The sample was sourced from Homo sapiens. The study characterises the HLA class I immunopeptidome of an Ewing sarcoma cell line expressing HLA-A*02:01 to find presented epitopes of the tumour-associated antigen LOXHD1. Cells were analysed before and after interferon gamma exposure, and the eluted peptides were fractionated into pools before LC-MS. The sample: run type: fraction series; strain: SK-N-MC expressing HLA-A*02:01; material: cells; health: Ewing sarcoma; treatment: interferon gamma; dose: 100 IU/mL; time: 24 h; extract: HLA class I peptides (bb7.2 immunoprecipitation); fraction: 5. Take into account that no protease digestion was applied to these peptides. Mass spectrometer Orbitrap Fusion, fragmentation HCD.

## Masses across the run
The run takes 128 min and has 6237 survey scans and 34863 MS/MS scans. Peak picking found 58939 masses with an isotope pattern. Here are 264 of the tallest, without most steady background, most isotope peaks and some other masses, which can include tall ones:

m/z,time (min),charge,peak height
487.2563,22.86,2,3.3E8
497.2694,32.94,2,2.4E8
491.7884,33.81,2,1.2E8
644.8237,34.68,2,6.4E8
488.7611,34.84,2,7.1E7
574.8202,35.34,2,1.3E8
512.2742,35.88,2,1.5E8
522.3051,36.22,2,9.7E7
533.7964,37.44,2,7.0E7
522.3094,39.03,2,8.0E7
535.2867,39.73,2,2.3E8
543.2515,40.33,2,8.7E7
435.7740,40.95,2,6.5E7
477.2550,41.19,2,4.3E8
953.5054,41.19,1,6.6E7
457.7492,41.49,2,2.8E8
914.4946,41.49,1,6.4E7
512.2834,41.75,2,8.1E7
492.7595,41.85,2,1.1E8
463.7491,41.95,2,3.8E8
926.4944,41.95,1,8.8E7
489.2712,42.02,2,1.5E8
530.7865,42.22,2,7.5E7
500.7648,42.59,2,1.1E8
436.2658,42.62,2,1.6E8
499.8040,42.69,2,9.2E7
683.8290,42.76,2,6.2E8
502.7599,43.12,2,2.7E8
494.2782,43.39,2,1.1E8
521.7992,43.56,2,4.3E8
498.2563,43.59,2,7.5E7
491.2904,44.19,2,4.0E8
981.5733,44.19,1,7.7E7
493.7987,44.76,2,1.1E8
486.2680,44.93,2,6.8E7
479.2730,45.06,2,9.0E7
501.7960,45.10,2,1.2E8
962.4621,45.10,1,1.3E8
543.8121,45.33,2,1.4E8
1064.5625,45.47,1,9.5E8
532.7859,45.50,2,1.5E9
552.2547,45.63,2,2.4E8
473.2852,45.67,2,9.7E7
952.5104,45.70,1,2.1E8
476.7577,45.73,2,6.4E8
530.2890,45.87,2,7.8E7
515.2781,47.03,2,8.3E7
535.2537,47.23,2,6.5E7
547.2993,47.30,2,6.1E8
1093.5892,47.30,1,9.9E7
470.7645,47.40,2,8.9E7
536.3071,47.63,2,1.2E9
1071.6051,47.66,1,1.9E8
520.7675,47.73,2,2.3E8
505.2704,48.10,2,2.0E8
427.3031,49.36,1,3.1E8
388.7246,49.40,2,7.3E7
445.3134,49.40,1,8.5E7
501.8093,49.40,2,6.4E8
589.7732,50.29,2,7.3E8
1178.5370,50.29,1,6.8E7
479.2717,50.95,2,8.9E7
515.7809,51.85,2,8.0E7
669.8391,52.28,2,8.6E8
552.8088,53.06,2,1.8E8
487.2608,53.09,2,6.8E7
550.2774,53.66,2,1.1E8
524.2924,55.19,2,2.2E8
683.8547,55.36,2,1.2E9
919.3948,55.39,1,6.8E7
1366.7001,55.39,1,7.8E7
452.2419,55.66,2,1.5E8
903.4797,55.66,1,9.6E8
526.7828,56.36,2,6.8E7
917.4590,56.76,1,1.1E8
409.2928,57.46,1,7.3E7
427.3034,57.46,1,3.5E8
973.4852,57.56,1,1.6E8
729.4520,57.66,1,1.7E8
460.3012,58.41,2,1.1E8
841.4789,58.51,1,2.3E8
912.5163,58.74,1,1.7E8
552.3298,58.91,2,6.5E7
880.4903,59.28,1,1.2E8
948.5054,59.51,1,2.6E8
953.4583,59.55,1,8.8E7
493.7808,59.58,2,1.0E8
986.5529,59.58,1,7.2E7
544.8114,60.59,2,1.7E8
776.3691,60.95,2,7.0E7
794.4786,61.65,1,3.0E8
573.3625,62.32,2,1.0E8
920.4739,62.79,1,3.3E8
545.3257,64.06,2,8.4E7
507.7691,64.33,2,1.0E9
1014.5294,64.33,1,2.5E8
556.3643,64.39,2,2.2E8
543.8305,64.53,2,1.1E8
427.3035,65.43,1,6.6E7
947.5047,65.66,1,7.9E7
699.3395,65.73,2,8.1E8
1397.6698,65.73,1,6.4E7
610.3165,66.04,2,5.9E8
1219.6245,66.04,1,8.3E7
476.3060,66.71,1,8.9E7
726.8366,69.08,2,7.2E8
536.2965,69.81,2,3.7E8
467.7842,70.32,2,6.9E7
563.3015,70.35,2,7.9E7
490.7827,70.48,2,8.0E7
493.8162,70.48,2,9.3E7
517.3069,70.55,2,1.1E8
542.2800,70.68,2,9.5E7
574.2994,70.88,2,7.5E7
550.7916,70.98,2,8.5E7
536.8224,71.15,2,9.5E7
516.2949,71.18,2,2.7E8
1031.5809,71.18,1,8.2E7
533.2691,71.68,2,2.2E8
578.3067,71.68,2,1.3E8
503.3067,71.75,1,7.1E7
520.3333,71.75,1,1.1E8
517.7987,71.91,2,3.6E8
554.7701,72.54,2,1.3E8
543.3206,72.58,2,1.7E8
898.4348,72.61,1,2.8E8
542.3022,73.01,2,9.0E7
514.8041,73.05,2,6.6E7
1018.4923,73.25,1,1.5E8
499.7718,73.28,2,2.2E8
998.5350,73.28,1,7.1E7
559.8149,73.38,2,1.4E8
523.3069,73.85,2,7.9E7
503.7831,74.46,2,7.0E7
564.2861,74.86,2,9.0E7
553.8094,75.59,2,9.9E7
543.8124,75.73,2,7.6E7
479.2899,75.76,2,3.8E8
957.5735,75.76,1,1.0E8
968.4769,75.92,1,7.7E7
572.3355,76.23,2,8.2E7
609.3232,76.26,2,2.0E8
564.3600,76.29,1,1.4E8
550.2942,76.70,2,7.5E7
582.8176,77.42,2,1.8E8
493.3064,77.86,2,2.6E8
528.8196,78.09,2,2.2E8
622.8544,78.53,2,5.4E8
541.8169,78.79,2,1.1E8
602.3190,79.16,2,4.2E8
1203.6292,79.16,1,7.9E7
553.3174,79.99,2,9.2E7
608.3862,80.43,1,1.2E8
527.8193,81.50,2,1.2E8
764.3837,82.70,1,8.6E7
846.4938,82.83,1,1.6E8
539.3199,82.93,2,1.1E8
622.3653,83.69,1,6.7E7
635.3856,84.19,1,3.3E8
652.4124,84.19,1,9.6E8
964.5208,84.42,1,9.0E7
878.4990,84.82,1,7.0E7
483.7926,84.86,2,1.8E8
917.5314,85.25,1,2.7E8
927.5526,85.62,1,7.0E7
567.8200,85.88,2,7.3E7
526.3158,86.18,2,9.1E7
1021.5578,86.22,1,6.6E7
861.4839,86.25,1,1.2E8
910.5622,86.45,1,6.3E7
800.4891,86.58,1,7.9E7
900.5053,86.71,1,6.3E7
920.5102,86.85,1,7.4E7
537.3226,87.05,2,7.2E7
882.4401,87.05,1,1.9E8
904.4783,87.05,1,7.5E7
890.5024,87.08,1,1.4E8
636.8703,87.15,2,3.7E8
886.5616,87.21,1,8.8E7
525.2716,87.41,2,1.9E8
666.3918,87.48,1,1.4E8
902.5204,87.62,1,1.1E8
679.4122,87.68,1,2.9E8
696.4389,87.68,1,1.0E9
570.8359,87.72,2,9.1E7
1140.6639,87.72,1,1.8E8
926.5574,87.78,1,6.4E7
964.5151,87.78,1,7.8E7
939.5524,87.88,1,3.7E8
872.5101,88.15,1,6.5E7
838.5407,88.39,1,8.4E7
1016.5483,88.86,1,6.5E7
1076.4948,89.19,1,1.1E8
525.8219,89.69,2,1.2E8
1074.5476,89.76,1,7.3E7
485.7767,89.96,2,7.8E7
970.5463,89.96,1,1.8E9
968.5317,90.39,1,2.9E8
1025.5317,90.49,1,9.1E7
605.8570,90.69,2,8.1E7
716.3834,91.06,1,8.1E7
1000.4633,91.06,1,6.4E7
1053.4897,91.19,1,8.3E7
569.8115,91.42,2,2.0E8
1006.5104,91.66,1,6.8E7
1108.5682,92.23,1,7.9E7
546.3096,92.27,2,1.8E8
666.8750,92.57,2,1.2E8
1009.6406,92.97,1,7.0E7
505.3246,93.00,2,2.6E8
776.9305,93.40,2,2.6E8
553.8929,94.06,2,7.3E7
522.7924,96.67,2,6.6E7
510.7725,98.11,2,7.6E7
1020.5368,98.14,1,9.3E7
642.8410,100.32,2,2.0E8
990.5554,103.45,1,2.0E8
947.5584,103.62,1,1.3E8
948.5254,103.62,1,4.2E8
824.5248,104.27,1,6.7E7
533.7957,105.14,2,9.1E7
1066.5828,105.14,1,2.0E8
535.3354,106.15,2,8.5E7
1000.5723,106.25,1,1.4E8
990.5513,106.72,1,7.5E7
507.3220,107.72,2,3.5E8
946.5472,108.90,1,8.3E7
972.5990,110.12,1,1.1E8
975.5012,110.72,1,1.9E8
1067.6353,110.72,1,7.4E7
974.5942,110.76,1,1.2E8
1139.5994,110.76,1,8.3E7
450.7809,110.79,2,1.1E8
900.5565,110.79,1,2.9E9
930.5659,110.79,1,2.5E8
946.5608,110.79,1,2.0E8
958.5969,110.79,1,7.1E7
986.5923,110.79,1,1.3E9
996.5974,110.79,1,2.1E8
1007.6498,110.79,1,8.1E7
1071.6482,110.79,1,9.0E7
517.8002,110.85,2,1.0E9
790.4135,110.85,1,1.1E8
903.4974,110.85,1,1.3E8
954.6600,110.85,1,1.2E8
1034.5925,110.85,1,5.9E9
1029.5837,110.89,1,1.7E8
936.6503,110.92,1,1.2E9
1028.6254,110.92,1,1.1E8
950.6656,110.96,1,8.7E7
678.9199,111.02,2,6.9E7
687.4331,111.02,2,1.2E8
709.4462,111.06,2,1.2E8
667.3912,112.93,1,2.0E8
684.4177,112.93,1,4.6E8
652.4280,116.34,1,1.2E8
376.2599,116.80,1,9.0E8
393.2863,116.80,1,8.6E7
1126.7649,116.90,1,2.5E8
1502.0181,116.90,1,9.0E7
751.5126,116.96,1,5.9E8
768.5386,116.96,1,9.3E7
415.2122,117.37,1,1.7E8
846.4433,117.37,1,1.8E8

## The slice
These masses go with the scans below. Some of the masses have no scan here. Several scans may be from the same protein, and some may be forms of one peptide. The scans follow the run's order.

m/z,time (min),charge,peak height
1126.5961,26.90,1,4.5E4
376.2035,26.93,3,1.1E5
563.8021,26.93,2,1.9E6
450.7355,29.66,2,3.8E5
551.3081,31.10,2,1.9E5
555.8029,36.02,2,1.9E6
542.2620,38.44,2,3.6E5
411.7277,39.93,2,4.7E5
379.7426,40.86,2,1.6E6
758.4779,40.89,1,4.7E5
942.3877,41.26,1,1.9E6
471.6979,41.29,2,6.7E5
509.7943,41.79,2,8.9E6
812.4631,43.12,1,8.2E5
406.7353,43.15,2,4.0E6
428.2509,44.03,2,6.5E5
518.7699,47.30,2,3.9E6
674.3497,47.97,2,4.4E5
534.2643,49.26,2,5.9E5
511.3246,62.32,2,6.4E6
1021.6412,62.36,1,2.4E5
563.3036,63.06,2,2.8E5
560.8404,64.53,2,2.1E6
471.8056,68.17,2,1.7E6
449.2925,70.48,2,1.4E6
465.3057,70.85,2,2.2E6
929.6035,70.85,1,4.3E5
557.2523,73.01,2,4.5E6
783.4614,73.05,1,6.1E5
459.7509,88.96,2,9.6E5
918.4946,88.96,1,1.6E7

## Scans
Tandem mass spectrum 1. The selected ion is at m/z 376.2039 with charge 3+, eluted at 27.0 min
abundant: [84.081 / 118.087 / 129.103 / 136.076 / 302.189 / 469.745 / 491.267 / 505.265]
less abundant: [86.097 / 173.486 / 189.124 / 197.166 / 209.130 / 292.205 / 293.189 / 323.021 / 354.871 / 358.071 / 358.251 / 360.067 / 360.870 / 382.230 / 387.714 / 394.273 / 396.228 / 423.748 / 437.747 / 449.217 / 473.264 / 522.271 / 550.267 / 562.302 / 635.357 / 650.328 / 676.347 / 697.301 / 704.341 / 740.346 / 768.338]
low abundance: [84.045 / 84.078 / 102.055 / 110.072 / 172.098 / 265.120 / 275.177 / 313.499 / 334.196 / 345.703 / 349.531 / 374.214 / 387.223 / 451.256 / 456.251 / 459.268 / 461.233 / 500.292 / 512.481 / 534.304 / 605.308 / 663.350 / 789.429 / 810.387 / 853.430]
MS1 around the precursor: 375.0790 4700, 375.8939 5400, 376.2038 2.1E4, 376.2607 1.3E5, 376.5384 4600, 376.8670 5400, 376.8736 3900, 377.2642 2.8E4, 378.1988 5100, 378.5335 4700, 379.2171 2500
Ions assigned:
84.081 Imm-K-17
505.265 b(8)^2+
469.745 b(7)^2+
136.076 Imm-Y
118.087 y(1)
86.097 Imm-L/I
396.228 b(6)^2+
354.871 precursor-64^3+
550.267 internal YERT
449.217 internal YER
562.302 internal IYER
189.124 y(2)
387.714 b(6)-17^2+
704.341 y(6)-18
461.233 b(7)-17^2+
387.223 b(6)-18^2+
345.703 b(5)^2+
84.045 Imm-E-18
102.055 Imm-E
First choice: KIYERTM(ox)AV
Confidence in the match: 98%
Competing matches: none

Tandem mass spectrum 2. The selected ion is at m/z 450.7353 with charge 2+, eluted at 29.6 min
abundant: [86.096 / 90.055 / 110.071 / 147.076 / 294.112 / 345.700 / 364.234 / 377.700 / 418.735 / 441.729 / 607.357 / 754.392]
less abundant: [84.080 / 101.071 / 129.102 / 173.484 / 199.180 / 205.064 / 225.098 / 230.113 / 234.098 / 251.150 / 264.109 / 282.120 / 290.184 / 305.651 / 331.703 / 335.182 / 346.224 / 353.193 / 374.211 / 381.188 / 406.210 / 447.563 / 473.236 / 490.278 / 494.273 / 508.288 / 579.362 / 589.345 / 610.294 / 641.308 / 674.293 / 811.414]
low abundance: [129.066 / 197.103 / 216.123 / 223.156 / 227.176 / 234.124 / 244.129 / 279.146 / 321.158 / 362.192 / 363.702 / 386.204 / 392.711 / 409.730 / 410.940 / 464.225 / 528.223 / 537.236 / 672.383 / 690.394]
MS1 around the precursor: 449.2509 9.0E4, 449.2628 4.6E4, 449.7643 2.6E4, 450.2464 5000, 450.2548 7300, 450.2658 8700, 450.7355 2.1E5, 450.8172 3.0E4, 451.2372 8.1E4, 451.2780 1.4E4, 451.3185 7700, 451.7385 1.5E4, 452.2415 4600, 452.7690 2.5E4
Ions assigned:
147.076 y(2)
754.392 b(7)
607.357 b(6)
110.071 Imm-H
86.096 Imm-L/I
90.055 y(1)
418.735 precursor-64^2+
377.700 b(7)^2+
294.112 y(3)
364.234 b(3)
441.729 precursor-18^2+
406.210 b(8)^2+
230.113 y(3)-64
199.180 a(2)
579.362 a(6)
225.098 internal HS
508.288 b(5)
811.414 b(8)
381.188 internal HSGV
610.294 y(7)-64
473.236 y(6)-64
490.278 b(5)-18
589.345 b(6)-18
674.293 y(7)
282.120 internal HSG
251.150 internal LH
346.224 b(3)-18
205.064 internal M(ox)G
264.109 internal HSG-18
197.103 internal HS-28
244.129 internal SGV
223.156 internal LH-28
386.204 y(5)-64
537.236 y(6)
690.394 b(7)-64
227.176 b(2)
129.066 y(2)-18
First choice: LLHSGVM(ox)GA
Confidence in the match: 99%
Competing matches: none

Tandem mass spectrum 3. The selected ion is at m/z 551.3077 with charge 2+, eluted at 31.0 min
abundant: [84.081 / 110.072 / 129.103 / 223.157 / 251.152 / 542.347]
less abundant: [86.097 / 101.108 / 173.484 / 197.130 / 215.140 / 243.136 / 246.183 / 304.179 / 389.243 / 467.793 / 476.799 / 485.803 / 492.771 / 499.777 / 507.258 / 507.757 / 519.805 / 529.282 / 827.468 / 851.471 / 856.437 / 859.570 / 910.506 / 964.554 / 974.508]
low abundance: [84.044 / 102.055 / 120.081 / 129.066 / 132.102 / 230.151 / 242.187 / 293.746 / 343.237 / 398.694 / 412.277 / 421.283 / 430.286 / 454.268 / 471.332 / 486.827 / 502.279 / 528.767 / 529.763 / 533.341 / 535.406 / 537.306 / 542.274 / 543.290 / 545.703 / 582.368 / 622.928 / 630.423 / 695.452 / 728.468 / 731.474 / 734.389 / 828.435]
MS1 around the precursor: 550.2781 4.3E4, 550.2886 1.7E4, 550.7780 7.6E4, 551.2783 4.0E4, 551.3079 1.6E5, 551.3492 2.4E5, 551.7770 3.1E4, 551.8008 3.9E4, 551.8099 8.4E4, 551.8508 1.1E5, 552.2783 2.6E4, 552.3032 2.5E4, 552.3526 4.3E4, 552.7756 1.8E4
Ions assigned:
84.081 Imm-K-17
110.072 Imm-H
223.157 a(2)
251.152 b(2)
86.097 Imm-L/I
851.471 y(8)
492.771 b(9)^2+
856.437 b(8)
304.179 b(3)-18
964.554 y(9)
246.183 y(2)
101.108 Imm-K
537.306 y(5)
120.081 Imm-F
First choice: HLAKDSGFKV
Confidence in the match: 90%
Competing matches: none

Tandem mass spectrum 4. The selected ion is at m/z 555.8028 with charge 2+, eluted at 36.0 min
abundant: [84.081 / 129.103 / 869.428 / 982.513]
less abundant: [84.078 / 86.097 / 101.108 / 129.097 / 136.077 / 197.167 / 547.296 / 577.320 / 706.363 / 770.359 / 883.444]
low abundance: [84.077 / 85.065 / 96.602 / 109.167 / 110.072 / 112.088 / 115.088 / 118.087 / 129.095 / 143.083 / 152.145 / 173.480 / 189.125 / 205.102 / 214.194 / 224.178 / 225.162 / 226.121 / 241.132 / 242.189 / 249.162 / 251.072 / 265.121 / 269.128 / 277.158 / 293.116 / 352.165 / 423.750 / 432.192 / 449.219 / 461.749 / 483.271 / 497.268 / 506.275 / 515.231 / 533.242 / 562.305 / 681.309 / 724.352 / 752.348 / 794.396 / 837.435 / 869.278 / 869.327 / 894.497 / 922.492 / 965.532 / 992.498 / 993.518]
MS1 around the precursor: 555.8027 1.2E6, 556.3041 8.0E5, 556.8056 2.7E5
Against scan 1, this peptide measures about 16.00 Da lighter. Recurring here: that scan's y(1) and y(2). Moved by the same mass, divided by the ion's charge: scan 1's b(7)^2+ to 461.749, b(8)^2+ to 497.268.
Ions assigned:
869.428 y(7)
84.081 Imm-K-17
982.513 y(8)
86.097 Imm-L/I
706.363 y(6)
547.296 precursor-17^2+
577.320 y(5)
136.077 Imm-Y
101.108 a(1)
497.268 b(8)^2+
189.125 y(2)
224.178 b(2)-18
242.189 b(2)
118.087 y(1)
922.492 b(7)
265.121 internal YE-28
293.116 internal YE
449.219 internal YER
214.194 a(2)
249.162 internal IY-28
225.162 b(2)-17
277.158 internal IY
562.305 internal IYER
461.749 b(7)^2+
112.088 Imm-R-17
894.497 a(7)
First choice: KIYERTMAV
Confidence in the match: 99%
Competing matches: none

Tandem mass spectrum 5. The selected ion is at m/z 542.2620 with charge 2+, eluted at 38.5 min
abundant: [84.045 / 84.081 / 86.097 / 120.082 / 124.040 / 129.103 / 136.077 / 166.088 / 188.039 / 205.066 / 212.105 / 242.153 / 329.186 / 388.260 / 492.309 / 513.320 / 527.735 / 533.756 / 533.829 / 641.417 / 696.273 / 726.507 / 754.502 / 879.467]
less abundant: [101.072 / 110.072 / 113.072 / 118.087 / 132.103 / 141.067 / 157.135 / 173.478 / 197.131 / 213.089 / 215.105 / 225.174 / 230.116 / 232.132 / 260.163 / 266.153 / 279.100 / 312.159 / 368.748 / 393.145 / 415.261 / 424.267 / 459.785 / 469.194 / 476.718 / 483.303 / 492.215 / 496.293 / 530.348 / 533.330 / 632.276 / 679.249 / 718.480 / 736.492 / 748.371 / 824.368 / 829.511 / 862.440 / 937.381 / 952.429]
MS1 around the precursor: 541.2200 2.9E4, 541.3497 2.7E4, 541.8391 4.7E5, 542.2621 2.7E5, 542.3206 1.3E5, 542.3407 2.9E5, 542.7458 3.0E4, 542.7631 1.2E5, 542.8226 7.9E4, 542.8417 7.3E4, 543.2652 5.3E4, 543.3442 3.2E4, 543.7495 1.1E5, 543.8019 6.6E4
Ions assigned:
86.097 Imm-L/I
84.081 Imm-K-17
136.077 Imm-Y
879.467 y(7)
205.066 b(2)
388.260 y(3)
242.153 y(2)-18
696.273 b(6)
533.756 precursor-17^2+
84.045 Imm-Q-17
952.429 b(8)
476.718 b(8)^2+
101.072 Imm-Q
132.103 y(1)
862.440 y(7)-17
393.145 internal YDN
492.215 internal YDNV
679.249 b(6)-17
260.163 y(2)
824.368 b(7)
632.276 b(6)-64
141.067 b(2)-64
First choice: GM(ox)YDNVKQI
Confidence in the match: 99%
Competing matches: none

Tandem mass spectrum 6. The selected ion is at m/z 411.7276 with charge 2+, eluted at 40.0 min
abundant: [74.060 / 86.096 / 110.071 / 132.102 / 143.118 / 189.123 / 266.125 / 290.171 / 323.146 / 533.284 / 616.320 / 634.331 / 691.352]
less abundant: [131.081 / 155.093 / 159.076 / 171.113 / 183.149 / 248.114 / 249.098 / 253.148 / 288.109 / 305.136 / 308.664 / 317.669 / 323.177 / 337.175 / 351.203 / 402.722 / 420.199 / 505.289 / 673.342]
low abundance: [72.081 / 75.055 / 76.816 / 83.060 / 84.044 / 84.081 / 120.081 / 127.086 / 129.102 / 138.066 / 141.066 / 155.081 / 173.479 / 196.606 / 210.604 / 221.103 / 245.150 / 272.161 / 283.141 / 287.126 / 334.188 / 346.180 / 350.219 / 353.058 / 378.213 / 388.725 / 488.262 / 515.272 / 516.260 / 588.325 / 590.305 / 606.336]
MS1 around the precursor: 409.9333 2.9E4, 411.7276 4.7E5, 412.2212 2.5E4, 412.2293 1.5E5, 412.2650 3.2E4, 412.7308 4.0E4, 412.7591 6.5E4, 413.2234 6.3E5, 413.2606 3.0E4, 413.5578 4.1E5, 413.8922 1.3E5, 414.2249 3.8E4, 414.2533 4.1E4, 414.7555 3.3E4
Ions assigned:
86.096 Imm-L/I
189.123 y(2)
533.284 b(5)
691.352 b(7)
132.102 y(1)
110.071 Imm-H
634.331 b(6)
290.171 y(3)
266.125 b(2)
323.146 b(3)
616.320 b(6)-18
74.060 Imm-T
159.076 internal TG
249.098 b(2)-17
337.175 b(7)-18^2+
505.289 a(5)
402.722 precursor-18^2+
305.136 b(3)-18
673.342 b(7)-18
248.114 b(2)-18
317.669 b(6)^2+
171.113 y(2)-18
308.664 b(6)-18^2+
420.199 b(4)
131.081 internal TG-28
346.180 b(7)^2+
84.044 Imm-Q-17
155.081 internal GP
606.336 a(6)
515.272 b(5)-18
516.260 b(5)-17
141.066 internal TG-18
272.161 y(3)-18
283.141 internal QGP
210.604 b(4)^2+
127.086 internal GP-28
First choice: HQGPITGI
Confidence in the match: 99%
Competing matches: none

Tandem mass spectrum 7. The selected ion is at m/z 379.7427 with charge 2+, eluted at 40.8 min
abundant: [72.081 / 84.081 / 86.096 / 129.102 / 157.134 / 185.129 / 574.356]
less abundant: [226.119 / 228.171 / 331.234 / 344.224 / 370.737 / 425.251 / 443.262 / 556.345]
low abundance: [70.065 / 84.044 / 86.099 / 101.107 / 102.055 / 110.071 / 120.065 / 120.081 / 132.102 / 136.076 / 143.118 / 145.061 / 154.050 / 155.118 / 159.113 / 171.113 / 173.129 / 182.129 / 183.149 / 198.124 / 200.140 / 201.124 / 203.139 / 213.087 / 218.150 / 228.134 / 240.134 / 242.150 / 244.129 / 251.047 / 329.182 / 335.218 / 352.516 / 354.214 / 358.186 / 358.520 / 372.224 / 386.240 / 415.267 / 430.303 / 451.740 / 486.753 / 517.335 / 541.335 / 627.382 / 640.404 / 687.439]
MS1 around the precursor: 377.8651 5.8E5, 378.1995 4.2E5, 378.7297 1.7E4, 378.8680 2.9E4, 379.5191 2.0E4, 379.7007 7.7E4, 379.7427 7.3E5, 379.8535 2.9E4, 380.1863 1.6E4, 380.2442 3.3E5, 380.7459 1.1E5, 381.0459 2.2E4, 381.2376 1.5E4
Ions assigned:
86.096 Imm-L/I
157.134 a(2)
574.356 y(6)
185.129 b(2)
84.081 Imm-K-17
72.081 Imm-V
331.234 y(3)
228.171 internal VK
556.345 b(6)
226.119 internal GSV-18
344.224 y(7)^2+
370.737 precursor-18^2+
517.335 y(5)
372.224 internal GSVK
430.303 y(4)
132.102 y(1)
627.382 b(7)
242.150 b(3)
687.439 y(7)
200.140 internal KA
335.218 y(7)-18^2+
203.139 y(2)
386.240 internal SVKA
171.113 internal LG
101.107 Imm-K
145.061 internal GS
329.182 b(4)
244.129 internal GSV
143.118 internal LG-28
First choice: ALGSVKAI
Confidence in the match: 99%
Competing matches: none

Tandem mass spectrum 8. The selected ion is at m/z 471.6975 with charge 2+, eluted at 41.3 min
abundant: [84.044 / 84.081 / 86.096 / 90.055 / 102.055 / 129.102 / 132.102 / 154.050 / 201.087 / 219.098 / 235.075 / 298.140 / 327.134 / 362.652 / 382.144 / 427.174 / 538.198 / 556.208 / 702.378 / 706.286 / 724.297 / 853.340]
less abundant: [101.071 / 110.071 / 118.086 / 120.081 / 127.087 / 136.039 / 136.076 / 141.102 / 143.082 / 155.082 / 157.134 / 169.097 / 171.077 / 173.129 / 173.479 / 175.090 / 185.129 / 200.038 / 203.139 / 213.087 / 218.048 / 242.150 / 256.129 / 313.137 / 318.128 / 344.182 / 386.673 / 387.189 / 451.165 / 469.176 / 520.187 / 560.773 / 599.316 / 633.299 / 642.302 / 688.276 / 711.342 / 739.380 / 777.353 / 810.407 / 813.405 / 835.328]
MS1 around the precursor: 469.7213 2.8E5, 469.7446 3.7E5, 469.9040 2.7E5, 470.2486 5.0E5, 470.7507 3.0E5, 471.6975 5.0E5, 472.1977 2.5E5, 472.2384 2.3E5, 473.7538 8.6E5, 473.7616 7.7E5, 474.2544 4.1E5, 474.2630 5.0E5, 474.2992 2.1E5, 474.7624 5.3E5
Ions assigned:
102.055 Imm-E
201.087 y(2)-18
724.297 b(7)
235.075 b(2)
84.044 Imm-E-18
90.055 y(1)
538.198 b(5)-18
556.208 b(5)
706.286 b(7)-18
382.144 b(3)
298.140 internal PAE
219.098 y(2)
853.340 b(8)
387.189 y(4)
120.081 Imm-F
451.165 b(4)-18
469.176 b(4)
256.129 internal SPA
835.328 b(8)-18
171.077 b(2)-64
First choice: SM(ox)FSSPAEA
Confidence in the match: 99%
Competing matches: none

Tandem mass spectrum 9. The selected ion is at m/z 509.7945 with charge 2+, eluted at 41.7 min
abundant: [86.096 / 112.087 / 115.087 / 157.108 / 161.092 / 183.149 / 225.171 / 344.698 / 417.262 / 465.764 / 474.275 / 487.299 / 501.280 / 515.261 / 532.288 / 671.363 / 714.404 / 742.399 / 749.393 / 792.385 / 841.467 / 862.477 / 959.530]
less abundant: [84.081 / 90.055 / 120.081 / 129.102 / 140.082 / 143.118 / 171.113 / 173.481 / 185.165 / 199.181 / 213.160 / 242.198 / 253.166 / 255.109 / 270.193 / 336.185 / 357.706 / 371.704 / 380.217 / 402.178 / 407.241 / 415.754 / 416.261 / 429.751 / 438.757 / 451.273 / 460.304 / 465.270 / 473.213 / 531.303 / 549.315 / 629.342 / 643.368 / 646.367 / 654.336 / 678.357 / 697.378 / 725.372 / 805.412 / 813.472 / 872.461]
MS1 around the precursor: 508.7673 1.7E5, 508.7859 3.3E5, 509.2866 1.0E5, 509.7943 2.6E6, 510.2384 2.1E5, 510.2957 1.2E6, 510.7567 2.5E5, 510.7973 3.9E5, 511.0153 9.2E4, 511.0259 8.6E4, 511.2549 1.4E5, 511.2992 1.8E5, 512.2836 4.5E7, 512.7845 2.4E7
Ions assigned:
532.288 b(4)
501.280 precursor-17^2+
742.399 b(6)-17
86.096 Imm-L/I
487.299 y(5)
671.363 b(5)-17
749.393 y(7)
862.477 y(8)
344.698 b(5)^2+
112.087 Imm-R-17
161.092 y(2)
841.467 b(7)-17
515.261 b(4)-17
417.262 b(3)
336.185 b(5)-17^2+
371.704 b(6)-17^2+
120.081 Imm-F
465.270 b(8)^2+
429.751 b(7)^2+
171.113 internal AV
143.118 internal AV-28
253.166 b(2)-17
270.193 b(2)
380.217 b(6)^2+
90.055 y(1)
242.198 a(2)
First choice: RIFDRAVAA
Confidence in the match: 99%
Competing matches: none

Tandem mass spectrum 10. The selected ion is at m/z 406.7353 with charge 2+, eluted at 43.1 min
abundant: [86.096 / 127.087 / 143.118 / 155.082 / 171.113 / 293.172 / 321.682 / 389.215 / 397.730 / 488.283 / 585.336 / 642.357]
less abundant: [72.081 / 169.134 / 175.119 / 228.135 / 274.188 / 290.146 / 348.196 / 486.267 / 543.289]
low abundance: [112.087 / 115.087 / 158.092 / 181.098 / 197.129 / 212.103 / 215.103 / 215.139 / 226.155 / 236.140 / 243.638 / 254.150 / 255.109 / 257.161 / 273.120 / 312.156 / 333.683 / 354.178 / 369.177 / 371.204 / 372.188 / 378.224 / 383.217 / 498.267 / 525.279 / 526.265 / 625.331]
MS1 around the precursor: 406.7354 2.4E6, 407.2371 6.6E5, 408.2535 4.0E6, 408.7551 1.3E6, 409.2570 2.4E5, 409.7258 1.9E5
Ions assigned:
642.357 y(6)
143.118 a(2)
321.682 y(6)^2+
86.096 Imm-L/I
488.283 y(4)
293.172 y(5)^2+
171.113 b(2)
389.215 y(3)
397.730 precursor-18^2+
585.336 y(5)
127.087 internal GP-28
155.082 internal GP
274.188 y(2)
228.135 b(3)
348.196 b(7)^2+
169.134 internal PV-28
72.081 Imm-V
257.161 y(2)-17
625.331 y(6)-17
254.150 internal GPV
112.087 Imm-R-17
372.188 y(3)-17
197.129 internal PV
312.156 internal PVD
378.224 y(7)^2+
369.177 internal GPVD
371.204 y(3)-18
215.103 internal VD
First choice: GLGPVDRV
Confidence in the match: 99%
Competing matches: none

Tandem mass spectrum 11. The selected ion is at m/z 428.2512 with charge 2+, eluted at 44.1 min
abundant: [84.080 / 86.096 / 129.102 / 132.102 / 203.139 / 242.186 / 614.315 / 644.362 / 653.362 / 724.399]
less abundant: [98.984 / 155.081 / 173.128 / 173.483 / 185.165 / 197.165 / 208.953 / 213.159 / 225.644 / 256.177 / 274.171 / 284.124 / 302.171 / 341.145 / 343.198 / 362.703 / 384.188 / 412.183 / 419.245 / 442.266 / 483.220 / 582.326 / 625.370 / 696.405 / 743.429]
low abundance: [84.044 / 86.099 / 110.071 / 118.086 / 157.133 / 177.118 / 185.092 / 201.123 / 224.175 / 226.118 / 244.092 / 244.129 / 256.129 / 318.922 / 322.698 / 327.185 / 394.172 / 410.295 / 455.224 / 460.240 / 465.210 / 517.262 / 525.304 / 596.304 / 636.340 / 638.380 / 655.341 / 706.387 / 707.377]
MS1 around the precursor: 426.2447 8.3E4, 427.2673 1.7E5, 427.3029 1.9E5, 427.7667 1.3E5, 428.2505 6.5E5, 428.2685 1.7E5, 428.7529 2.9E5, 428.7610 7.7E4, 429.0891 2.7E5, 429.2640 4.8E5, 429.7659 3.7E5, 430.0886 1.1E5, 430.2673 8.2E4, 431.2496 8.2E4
Ions assigned:
86.096 Imm-L/I
614.315 y(7)
132.102 y(1)
724.399 b(8)
653.362 b(7)
84.080 Imm-K-17
242.186 b(2)
203.139 y(2)
412.183 internal PGEGA
284.124 internal PGE
155.081 internal PG
483.220 internal PGEGAA
341.145 internal PGEG
362.703 b(8)^2+
582.326 b(6)
696.405 a(8)
419.245 precursor-18^2+
625.370 a(7)
517.262 y(6)
224.175 b(2)-18
706.387 b(8)-18
244.092 internal GEG
460.240 y(5)
596.304 y(7)-18
636.340 b(7)-17
327.185 b(7)^2+
707.377 b(8)-17
84.044 Imm-E-18
525.304 b(5)
First choice: KLPGEGAAL
Confidence in the match: 99%
Competing matches: none

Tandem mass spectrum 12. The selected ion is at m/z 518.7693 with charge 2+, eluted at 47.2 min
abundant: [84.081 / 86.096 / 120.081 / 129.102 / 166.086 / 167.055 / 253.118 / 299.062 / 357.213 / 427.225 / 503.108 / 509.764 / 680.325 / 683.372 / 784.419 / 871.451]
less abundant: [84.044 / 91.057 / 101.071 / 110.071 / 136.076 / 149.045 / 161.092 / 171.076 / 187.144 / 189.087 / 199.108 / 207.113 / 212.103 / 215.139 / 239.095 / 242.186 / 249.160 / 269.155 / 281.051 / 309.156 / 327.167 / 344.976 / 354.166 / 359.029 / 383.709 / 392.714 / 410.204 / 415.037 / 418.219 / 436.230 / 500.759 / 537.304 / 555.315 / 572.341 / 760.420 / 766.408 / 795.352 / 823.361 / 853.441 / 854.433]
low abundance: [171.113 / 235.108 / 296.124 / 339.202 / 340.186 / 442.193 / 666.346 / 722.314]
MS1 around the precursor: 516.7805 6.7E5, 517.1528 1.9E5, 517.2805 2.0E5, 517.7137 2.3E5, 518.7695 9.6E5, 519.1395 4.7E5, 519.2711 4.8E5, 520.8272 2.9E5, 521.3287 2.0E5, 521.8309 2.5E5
Ions assigned:
166.086 y(1)
120.081 Imm-F
871.451 b(8)
253.118 y(2)
357.213 b(3)
784.419 b(7)
683.372 b(6)
427.225 b(8)-18^2+
509.764 precursor-18^2+
84.081 Imm-K-17
680.325 y(6)
86.096 Imm-L/I
101.071 Imm-Q
766.408 b(7)-18
84.044 Imm-Q-17
354.166 y(3)
555.315 b(5)
189.087 internal TS
853.441 b(8)-18
383.709 b(7)-18^2+
436.230 b(8)^2+
537.304 b(5)-18
199.108 internal PT
171.076 internal TS-18
795.352 y(7)
327.167 internal PTQ
309.156 internal PTQ-18
242.186 b(2)
392.714 b(7)^2+
854.433 b(8)-17
161.092 internal TS-28
269.155 b(5)-18^2+
339.202 b(3)-18
442.193 internal DPTQ
235.108 y(2)-18
666.346 b(6)-17
171.113 internal PT-28
340.186 b(3)-17
First choice: KLDPTQTSF
Confidence in the match: 99%
Competing matches: none

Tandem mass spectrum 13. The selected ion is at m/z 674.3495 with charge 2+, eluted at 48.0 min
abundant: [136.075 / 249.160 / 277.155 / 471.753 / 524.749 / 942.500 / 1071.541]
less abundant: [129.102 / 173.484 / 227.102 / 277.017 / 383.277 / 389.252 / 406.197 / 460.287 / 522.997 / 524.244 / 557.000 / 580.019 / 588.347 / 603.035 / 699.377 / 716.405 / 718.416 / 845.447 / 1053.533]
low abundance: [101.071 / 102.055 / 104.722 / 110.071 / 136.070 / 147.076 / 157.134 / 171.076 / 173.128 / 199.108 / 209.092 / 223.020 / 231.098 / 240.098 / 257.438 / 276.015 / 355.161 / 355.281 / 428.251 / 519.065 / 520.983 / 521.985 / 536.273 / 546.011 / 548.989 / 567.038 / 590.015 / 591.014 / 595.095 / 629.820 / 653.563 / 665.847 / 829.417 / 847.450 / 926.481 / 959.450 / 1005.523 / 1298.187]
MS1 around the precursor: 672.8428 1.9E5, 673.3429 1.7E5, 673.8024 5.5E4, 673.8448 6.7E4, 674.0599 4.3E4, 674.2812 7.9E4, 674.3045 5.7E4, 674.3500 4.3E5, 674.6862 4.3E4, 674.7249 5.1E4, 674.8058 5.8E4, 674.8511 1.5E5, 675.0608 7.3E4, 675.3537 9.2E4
Ions assigned:
942.500 y(8)
249.160 a(2)
136.075 Imm-Y
1071.541 y(9)
277.155 b(2)
471.753 y(8)^2+
716.405 y(6)
406.197 b(3)
588.347 y(5)
460.287 y(4)
389.252 y(3)
227.102 internal EP
1053.533 y(9)-18
845.447 y(7)
699.377 y(6)-17
355.161 internal PEQ
102.055 Imm-E
199.108 internal EP-28
959.450 b(8)
536.273 y(9)^2+
101.071 Imm-Q
209.092 internal EP-18
First choice: YLEPEQQARTL
Confidence in the match: 99%
Competing matches: none

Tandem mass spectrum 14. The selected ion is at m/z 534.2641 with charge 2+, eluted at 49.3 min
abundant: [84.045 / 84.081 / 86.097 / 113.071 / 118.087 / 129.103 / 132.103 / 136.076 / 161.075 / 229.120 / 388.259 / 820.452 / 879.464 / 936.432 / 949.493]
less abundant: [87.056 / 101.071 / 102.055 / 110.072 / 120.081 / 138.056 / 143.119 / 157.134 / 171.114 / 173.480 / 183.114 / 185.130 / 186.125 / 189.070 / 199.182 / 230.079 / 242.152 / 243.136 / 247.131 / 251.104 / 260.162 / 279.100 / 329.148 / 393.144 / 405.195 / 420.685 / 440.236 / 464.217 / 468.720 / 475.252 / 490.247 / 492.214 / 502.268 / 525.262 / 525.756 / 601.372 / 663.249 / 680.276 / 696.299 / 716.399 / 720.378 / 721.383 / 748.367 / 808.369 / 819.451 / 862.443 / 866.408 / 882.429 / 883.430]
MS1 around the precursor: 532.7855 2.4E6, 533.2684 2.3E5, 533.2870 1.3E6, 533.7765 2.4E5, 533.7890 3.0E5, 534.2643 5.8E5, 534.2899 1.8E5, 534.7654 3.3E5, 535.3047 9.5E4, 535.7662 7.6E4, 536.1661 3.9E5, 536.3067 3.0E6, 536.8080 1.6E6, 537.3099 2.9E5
Relative to scan 5, this peptide measures about 16.00 Da lighter. Recurring here: scan 5's y(1), y(2), y(3) and y(7). Shifted by that mass, divided by the ion's charge: scan 5's b(2) to 189.070, b(6) to 680.276, b(7) to 808.369, b(8) to 936.432, b(8)^2+ to 468.720.
Ions assigned:
136.076 Imm-Y
86.097 Imm-L/I
161.075 a(2)
879.464 y(7)
84.081 Imm-K-17
936.432 b(8)
84.045 Imm-Q-17
132.103 y(1)
388.259 y(3)
716.399 y(6)
440.236 y(7)^2+
189.070 b(2)
242.152 y(2)-18
525.756 precursor-17^2+
680.276 b(6)
279.100 internal YD
230.079 internal DN
393.144 internal YDN
260.162 y(2)
101.071 Imm-Q
808.369 b(7)
862.443 y(7)-17
601.372 y(5)
468.720 b(8)^2+
525.262 precursor-18^2+
663.249 b(6)-17
87.056 Imm-N
243.136 y(2)-17
251.104 internal YD-28
492.214 internal YDNV
329.148 internal DNV
First choice: GMYDNVKQI
Confidence in the match: 99%
Competing matches: none

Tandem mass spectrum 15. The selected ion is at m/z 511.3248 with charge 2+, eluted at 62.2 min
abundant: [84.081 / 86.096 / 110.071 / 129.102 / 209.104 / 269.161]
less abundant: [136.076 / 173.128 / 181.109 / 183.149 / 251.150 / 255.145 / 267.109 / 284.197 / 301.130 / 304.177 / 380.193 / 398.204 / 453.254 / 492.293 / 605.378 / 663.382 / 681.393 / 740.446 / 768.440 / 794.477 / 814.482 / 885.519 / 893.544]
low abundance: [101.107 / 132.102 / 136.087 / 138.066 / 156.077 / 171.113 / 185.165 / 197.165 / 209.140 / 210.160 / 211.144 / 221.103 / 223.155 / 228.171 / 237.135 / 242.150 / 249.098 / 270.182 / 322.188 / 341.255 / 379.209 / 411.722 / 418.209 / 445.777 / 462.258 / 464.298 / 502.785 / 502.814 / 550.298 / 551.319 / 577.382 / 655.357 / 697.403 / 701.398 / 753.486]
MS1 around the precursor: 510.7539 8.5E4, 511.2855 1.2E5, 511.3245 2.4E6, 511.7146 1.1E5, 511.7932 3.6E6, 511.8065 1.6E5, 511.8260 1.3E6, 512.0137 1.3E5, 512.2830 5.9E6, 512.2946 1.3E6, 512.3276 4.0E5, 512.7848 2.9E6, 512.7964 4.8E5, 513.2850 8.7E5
Ions assigned:
110.071 Imm-H
84.081 Imm-K-17
86.096 Imm-L/I
269.161 y(2)
794.477 y(7)
681.393 y(6)
380.193 y(3)-18
893.544 y(8)
284.197 internal IGI
398.204 y(3)
267.109 internal EH
663.382 y(6)-18
251.150 y(2)-18
249.098 internal EH-18
228.171 b(2)
101.107 a(1)
445.777 b(8)^2+
753.486 b(7)
211.144 b(2)-17
502.814 precursor-17^2+
341.255 b(3)
132.102 y(1)
171.113 internal IG
210.160 b(2)-18
270.182 internal VIG
First choice: KVIGIIEHL
Confidence in the match: 99%
Competing matches: none

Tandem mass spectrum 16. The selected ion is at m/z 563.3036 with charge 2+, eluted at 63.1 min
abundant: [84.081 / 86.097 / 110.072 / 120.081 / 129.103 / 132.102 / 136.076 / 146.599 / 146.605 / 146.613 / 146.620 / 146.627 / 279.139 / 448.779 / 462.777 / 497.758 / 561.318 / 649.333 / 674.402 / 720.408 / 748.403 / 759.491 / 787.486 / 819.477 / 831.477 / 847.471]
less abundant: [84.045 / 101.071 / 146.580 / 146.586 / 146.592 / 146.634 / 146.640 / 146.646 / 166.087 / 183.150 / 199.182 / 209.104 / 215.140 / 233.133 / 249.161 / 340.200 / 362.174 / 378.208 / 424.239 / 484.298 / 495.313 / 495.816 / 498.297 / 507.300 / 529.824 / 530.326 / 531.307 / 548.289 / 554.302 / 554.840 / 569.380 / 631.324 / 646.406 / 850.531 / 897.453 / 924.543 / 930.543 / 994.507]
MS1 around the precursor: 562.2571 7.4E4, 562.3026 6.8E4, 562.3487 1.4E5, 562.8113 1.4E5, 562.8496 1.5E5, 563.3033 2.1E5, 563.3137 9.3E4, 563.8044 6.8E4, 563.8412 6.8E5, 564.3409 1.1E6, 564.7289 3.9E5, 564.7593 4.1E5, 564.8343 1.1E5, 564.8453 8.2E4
Ions assigned:
86.097 Imm-L/I
847.471 b(7)
748.403 b(6)
136.076 Imm-Y
497.758 b(8)^2+
279.139 y(2)
720.408 a(6)
819.477 a(7)
649.333 b(5)
132.102 y(1)
215.140 y(2)-64
378.208 y(3)
531.307 precursor-64^2+
548.289 b(4)
554.302 precursor-18^2+
994.507 b(8)
84.045 Imm-E-18
424.239 b(7)^2+
631.324 b(5)-18
First choice: RVYETVVM(ox)L
Confidence in the match: 99%
Competing matches: none
Apparently also in the isolation window: YIQRLLHAL (2+), giving y(3) 340.200, b(4) 561.318, b(5) 674.402, b(6) 787.486, y(7) 850.531, b(7) 924.543

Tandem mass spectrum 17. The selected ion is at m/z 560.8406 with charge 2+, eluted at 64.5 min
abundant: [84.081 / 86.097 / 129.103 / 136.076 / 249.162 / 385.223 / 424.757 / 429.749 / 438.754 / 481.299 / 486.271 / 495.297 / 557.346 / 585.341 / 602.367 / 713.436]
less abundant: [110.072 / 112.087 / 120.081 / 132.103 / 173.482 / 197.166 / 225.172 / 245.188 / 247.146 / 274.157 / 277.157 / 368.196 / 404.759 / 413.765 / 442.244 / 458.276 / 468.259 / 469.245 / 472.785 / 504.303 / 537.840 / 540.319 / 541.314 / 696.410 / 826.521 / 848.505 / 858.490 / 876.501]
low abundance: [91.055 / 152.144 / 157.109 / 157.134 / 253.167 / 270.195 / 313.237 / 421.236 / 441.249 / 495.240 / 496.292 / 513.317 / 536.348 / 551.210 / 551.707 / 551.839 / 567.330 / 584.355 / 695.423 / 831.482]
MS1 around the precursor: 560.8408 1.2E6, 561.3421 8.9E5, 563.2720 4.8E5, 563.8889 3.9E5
Ions assigned:
713.436 b(6)
136.076 Imm-Y
86.097 Imm-L/I
585.341 b(5)
385.223 b(3)
84.081 Imm-K-17
438.754 b(7)^2+
429.749 b(7)-18^2+
495.297 b(8)^2+
557.346 a(5)
486.271 b(4)
249.162 internal YL-28
245.188 y(2)
876.501 b(7)
848.505 a(7)
858.490 b(7)-18
696.410 b(6)-17
277.157 internal YL
368.196 b(3)-17
132.103 y(1)
112.087 Imm-R-17
469.245 b(4)-17
468.259 b(4)-18
458.276 a(4)
270.195 b(2)
567.330 b(5)-18
551.839 precursor-18^2+
253.167 b(2)-17
536.348 y(4)
695.423 b(6)-18
First choice: RLDTVKYLL
Confidence in the match: 99%
Competing matches: none

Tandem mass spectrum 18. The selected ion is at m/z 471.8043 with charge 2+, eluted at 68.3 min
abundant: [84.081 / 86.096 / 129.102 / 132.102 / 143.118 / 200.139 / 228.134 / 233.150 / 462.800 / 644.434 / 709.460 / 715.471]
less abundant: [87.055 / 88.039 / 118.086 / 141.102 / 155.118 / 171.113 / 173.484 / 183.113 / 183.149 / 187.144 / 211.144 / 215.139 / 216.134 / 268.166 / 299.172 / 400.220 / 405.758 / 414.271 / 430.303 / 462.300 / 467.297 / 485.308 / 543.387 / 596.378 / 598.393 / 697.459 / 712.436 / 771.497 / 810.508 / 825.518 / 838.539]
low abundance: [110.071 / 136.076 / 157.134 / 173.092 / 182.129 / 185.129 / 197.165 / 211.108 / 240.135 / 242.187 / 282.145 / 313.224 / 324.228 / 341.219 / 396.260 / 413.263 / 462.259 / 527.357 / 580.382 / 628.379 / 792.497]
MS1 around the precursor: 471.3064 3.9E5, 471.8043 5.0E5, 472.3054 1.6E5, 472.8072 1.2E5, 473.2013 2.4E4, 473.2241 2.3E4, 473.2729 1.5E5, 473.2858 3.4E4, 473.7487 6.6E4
Ions assigned:
86.096 Imm-L/I
200.139 a(2)
715.471 y(7)
228.134 b(2)
462.800 precursor-18^2+
644.434 y(6)
84.081 Imm-K-17
299.172 b(3)
118.086 y(1)
825.518 b(8)
430.303 y(4)
543.387 y(5)
187.144 internal TI-28
712.436 b(7)
414.271 internal ATIK
87.055 a(1)
697.459 y(7)-18
215.139 internal TI
400.220 b(4)
242.187 internal IK
157.134 internal LA-28
211.108 b(2)-17
185.129 internal LA
313.224 internal IKA
282.145 b(3)-17
413.263 b(8)^2+
173.092 internal AT
First choice: NLATIKALV
Confidence in the match: 99%
Competing matches: none

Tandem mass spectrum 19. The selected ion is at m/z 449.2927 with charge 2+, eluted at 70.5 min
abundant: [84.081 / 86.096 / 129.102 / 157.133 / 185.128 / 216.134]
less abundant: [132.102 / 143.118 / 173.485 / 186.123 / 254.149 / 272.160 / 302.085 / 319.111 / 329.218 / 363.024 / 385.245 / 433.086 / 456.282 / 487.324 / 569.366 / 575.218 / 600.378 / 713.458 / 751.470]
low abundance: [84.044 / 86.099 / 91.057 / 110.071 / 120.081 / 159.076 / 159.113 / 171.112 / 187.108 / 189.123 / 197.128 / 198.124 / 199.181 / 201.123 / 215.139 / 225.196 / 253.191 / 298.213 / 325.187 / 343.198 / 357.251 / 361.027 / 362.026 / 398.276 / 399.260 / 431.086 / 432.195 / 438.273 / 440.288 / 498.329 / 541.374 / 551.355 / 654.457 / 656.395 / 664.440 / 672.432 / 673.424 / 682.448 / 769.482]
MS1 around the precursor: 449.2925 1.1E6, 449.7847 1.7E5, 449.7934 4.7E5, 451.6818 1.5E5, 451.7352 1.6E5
Ions assigned:
86.096 Imm-L/I
84.081 Imm-K-17
569.366 y(6)
329.218 b(3)
132.102 y(1)
456.282 y(5)
751.470 y(8)-18
171.112 y(2)-18
769.482 y(8)
656.395 y(7)
325.187 internal GLPG
440.288 precursor-18^2+
399.260 y(4)
189.123 y(2)
First choice: KLSLGLPGL
Confidence in the match: 98%
Competing matches: none

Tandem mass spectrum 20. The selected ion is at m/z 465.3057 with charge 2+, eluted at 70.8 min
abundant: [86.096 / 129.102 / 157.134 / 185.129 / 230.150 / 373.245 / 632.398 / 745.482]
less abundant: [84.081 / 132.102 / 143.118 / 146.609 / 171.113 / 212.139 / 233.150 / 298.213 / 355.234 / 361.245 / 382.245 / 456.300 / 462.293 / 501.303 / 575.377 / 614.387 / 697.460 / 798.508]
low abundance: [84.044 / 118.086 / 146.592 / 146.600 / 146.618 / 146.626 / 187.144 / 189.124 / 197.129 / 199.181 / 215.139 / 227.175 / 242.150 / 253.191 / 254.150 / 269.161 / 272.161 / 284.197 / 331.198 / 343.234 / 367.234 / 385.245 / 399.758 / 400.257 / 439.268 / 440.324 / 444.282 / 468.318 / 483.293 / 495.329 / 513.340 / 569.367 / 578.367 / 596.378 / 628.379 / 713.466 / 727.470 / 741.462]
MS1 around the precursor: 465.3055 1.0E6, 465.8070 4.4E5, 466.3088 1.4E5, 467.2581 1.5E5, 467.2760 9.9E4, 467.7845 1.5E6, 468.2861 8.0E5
Ions assigned:
86.096 Imm-L/I
157.134 a(2)
185.129 b(2)
632.398 y(6)
745.482 y(7)
230.150 internal TK
373.245 y(7)^2+
462.293 y(4)
84.081 Imm-K-17
233.150 y(2)
298.213 b(3)
798.508 b(8)
132.102 y(1)
614.387 y(6)-18
361.245 y(3)
575.377 y(5)
456.300 precursor-18^2+
171.113 internal LG
697.460 b(7)
355.234 b(4)
212.139 internal TK-18
143.118 internal LG-28
468.318 b(5)
400.257 internal GLTK
272.161 internal GLT
215.139 y(2)-18
444.282 y(4)-18
199.181 internal LL-28
385.245 internal LGLT
284.197 internal LLG
569.367 b(6)
343.234 y(3)-18
727.470 y(7)-18
440.324 a(5)
399.758 b(8)^2+
331.198 internal TKT
227.175 internal LL
254.150 internal GLT-18
First choice: ALLGLTKTL
Confidence in the match: 99%
Competing matches: none

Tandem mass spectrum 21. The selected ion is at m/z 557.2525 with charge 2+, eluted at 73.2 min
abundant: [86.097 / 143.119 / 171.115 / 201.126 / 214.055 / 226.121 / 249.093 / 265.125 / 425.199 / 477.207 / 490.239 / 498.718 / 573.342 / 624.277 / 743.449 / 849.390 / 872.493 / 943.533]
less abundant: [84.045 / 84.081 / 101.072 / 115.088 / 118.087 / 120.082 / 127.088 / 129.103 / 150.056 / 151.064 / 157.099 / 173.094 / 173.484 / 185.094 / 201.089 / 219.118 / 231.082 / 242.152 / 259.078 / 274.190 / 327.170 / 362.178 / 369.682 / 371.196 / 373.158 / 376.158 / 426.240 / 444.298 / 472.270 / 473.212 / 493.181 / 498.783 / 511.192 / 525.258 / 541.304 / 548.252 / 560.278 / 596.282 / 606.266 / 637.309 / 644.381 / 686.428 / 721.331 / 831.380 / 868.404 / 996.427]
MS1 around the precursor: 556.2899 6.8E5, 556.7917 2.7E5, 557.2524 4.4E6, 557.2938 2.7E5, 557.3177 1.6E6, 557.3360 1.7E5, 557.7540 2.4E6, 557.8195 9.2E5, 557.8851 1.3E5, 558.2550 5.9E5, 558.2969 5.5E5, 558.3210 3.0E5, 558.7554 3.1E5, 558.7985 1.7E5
Ions assigned: nothing assigned
First choice: no peptide assigned

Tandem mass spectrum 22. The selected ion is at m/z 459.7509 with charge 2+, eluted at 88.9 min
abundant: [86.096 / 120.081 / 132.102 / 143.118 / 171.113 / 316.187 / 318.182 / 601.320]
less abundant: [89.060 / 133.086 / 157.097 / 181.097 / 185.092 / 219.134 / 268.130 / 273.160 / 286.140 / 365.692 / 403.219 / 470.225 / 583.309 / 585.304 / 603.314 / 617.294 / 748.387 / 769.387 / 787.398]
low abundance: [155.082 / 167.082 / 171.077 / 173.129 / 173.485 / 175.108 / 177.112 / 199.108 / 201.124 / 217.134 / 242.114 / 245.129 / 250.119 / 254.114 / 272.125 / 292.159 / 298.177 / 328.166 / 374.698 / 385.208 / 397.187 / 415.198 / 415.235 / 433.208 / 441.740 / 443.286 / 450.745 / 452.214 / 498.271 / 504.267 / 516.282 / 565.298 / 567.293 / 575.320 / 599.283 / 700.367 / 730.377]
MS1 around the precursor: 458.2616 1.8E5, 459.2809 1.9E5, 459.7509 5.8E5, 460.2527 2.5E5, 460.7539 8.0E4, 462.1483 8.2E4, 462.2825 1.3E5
Ions assigned:
120.081 Imm-F
601.320 y(6)
86.096 Imm-L/I
143.118 a(2)
316.187 y(3)
132.102 y(1)
318.182 b(3)
171.113 b(2)
748.387 y(7)
787.398 b(8)
403.219 y(4)
185.092 internal SP
268.130 internal PTS-18
219.134 y(2)
603.314 b(6)
583.309 y(6)-18
181.097 internal PT-18
157.097 internal SP-28
769.387 b(8)-18
585.304 b(6)-18
286.140 internal PTS
470.225 internal PTSPS
201.124 y(2)-18
433.208 internal FPTS
516.282 b(5)
450.745 precursor-18^2+
385.208 y(4)-18
199.108 internal PT
298.177 y(3)-18
272.125 internal SPS
730.377 y(7)-18
217.134 internal FP-28
504.267 y(5)
415.235 b(4)
254.114 internal SPS-18
167.082 internal SP-18
575.320 a(6)
700.367 b(7)
245.129 internal FP
498.271 b(5)-18
First choice: GLFPTSPSL
Confidence in the match: 99%
Competing matches: none

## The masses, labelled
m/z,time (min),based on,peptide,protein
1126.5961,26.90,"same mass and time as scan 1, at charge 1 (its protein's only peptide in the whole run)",KIYERTM(ox)AV,NDUFB5 (rests on one peptide)
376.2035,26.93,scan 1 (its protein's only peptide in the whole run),KIYERTM(ox)AV,NDUFB5 (rests on one peptide)
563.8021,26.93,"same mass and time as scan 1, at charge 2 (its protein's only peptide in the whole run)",KIYERTM(ox)AV,NDUFB5 (rests on one peptide)
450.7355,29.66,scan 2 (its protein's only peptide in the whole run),LLHSGVM(ox)GA,GHITM (rests on one peptide)
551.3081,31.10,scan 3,HLAKDSGFKV,ELP3
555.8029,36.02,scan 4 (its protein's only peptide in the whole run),KIYERTMAV,NDUFB5 (rests on one peptide)
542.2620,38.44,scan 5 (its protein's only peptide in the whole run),GM(ox)YDNVKQI,ZBED4 (rests on one peptide)
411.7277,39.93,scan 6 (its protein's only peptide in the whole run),HQGPITGI,DYNC1I2 (rests on one peptide)
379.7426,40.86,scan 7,ALGSVKAI,IPO9
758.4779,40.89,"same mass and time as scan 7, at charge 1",ALGSVKAI,IPO9
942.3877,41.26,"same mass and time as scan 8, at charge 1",SM(ox)FSSPAEA,DPH2
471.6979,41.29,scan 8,SM(ox)FSSPAEA,DPH2
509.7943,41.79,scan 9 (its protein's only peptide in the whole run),RIFDRAVAA,OGT (rests on one peptide)
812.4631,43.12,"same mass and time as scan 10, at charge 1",GLGPVDRV,PFAS
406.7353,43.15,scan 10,GLGPVDRV,PFAS
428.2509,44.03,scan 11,KLPGEGAAL,PFAS
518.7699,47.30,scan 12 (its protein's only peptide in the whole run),KLDPTQTSF,NDRG2 (rests on one peptide)
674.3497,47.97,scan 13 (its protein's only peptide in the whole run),YLEPEQQARTL,RIN3 (rests on one peptide)
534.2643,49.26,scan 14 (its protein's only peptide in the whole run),GMYDNVKQI,ZBED4 (rests on one peptide)
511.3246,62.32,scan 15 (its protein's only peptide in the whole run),KVIGIIEHL,LIG4 (rests on one peptide)
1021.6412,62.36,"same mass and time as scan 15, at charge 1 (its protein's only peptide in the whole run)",KVIGIIEHL,LIG4 (rests on one peptide)
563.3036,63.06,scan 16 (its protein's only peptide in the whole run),RVYETVVM(ox)L,LMBR1L (rests on one peptide)
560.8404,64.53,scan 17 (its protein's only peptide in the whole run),RLDTVKYLL,ANKEF1 (rests on one peptide)
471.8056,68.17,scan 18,NLATIKALV,PTGER3
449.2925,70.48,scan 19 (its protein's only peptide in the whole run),KLSLGLPGL,CD19 (rests on one peptide)
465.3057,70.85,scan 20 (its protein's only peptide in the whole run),ALLGLTKTL,DHRS4 (rests on one peptide)
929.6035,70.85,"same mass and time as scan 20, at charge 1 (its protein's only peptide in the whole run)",ALLGLTKTL,DHRS4 (rests on one peptide)
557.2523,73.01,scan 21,not assigned,-
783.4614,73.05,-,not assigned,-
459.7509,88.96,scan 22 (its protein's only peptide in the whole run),GLFPTSPSL,TMEM201 (rests on one peptide)
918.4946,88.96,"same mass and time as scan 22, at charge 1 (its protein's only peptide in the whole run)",GLFPTSPSL,TMEM201 (rests on one peptide)

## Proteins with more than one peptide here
- Scans 10 and 11: 2 peptides of Phosphoribosylformylglycinamidine synthase (PFAS, O15067). These scans cover residues 112-119 and 773-781 of its 1338 residues.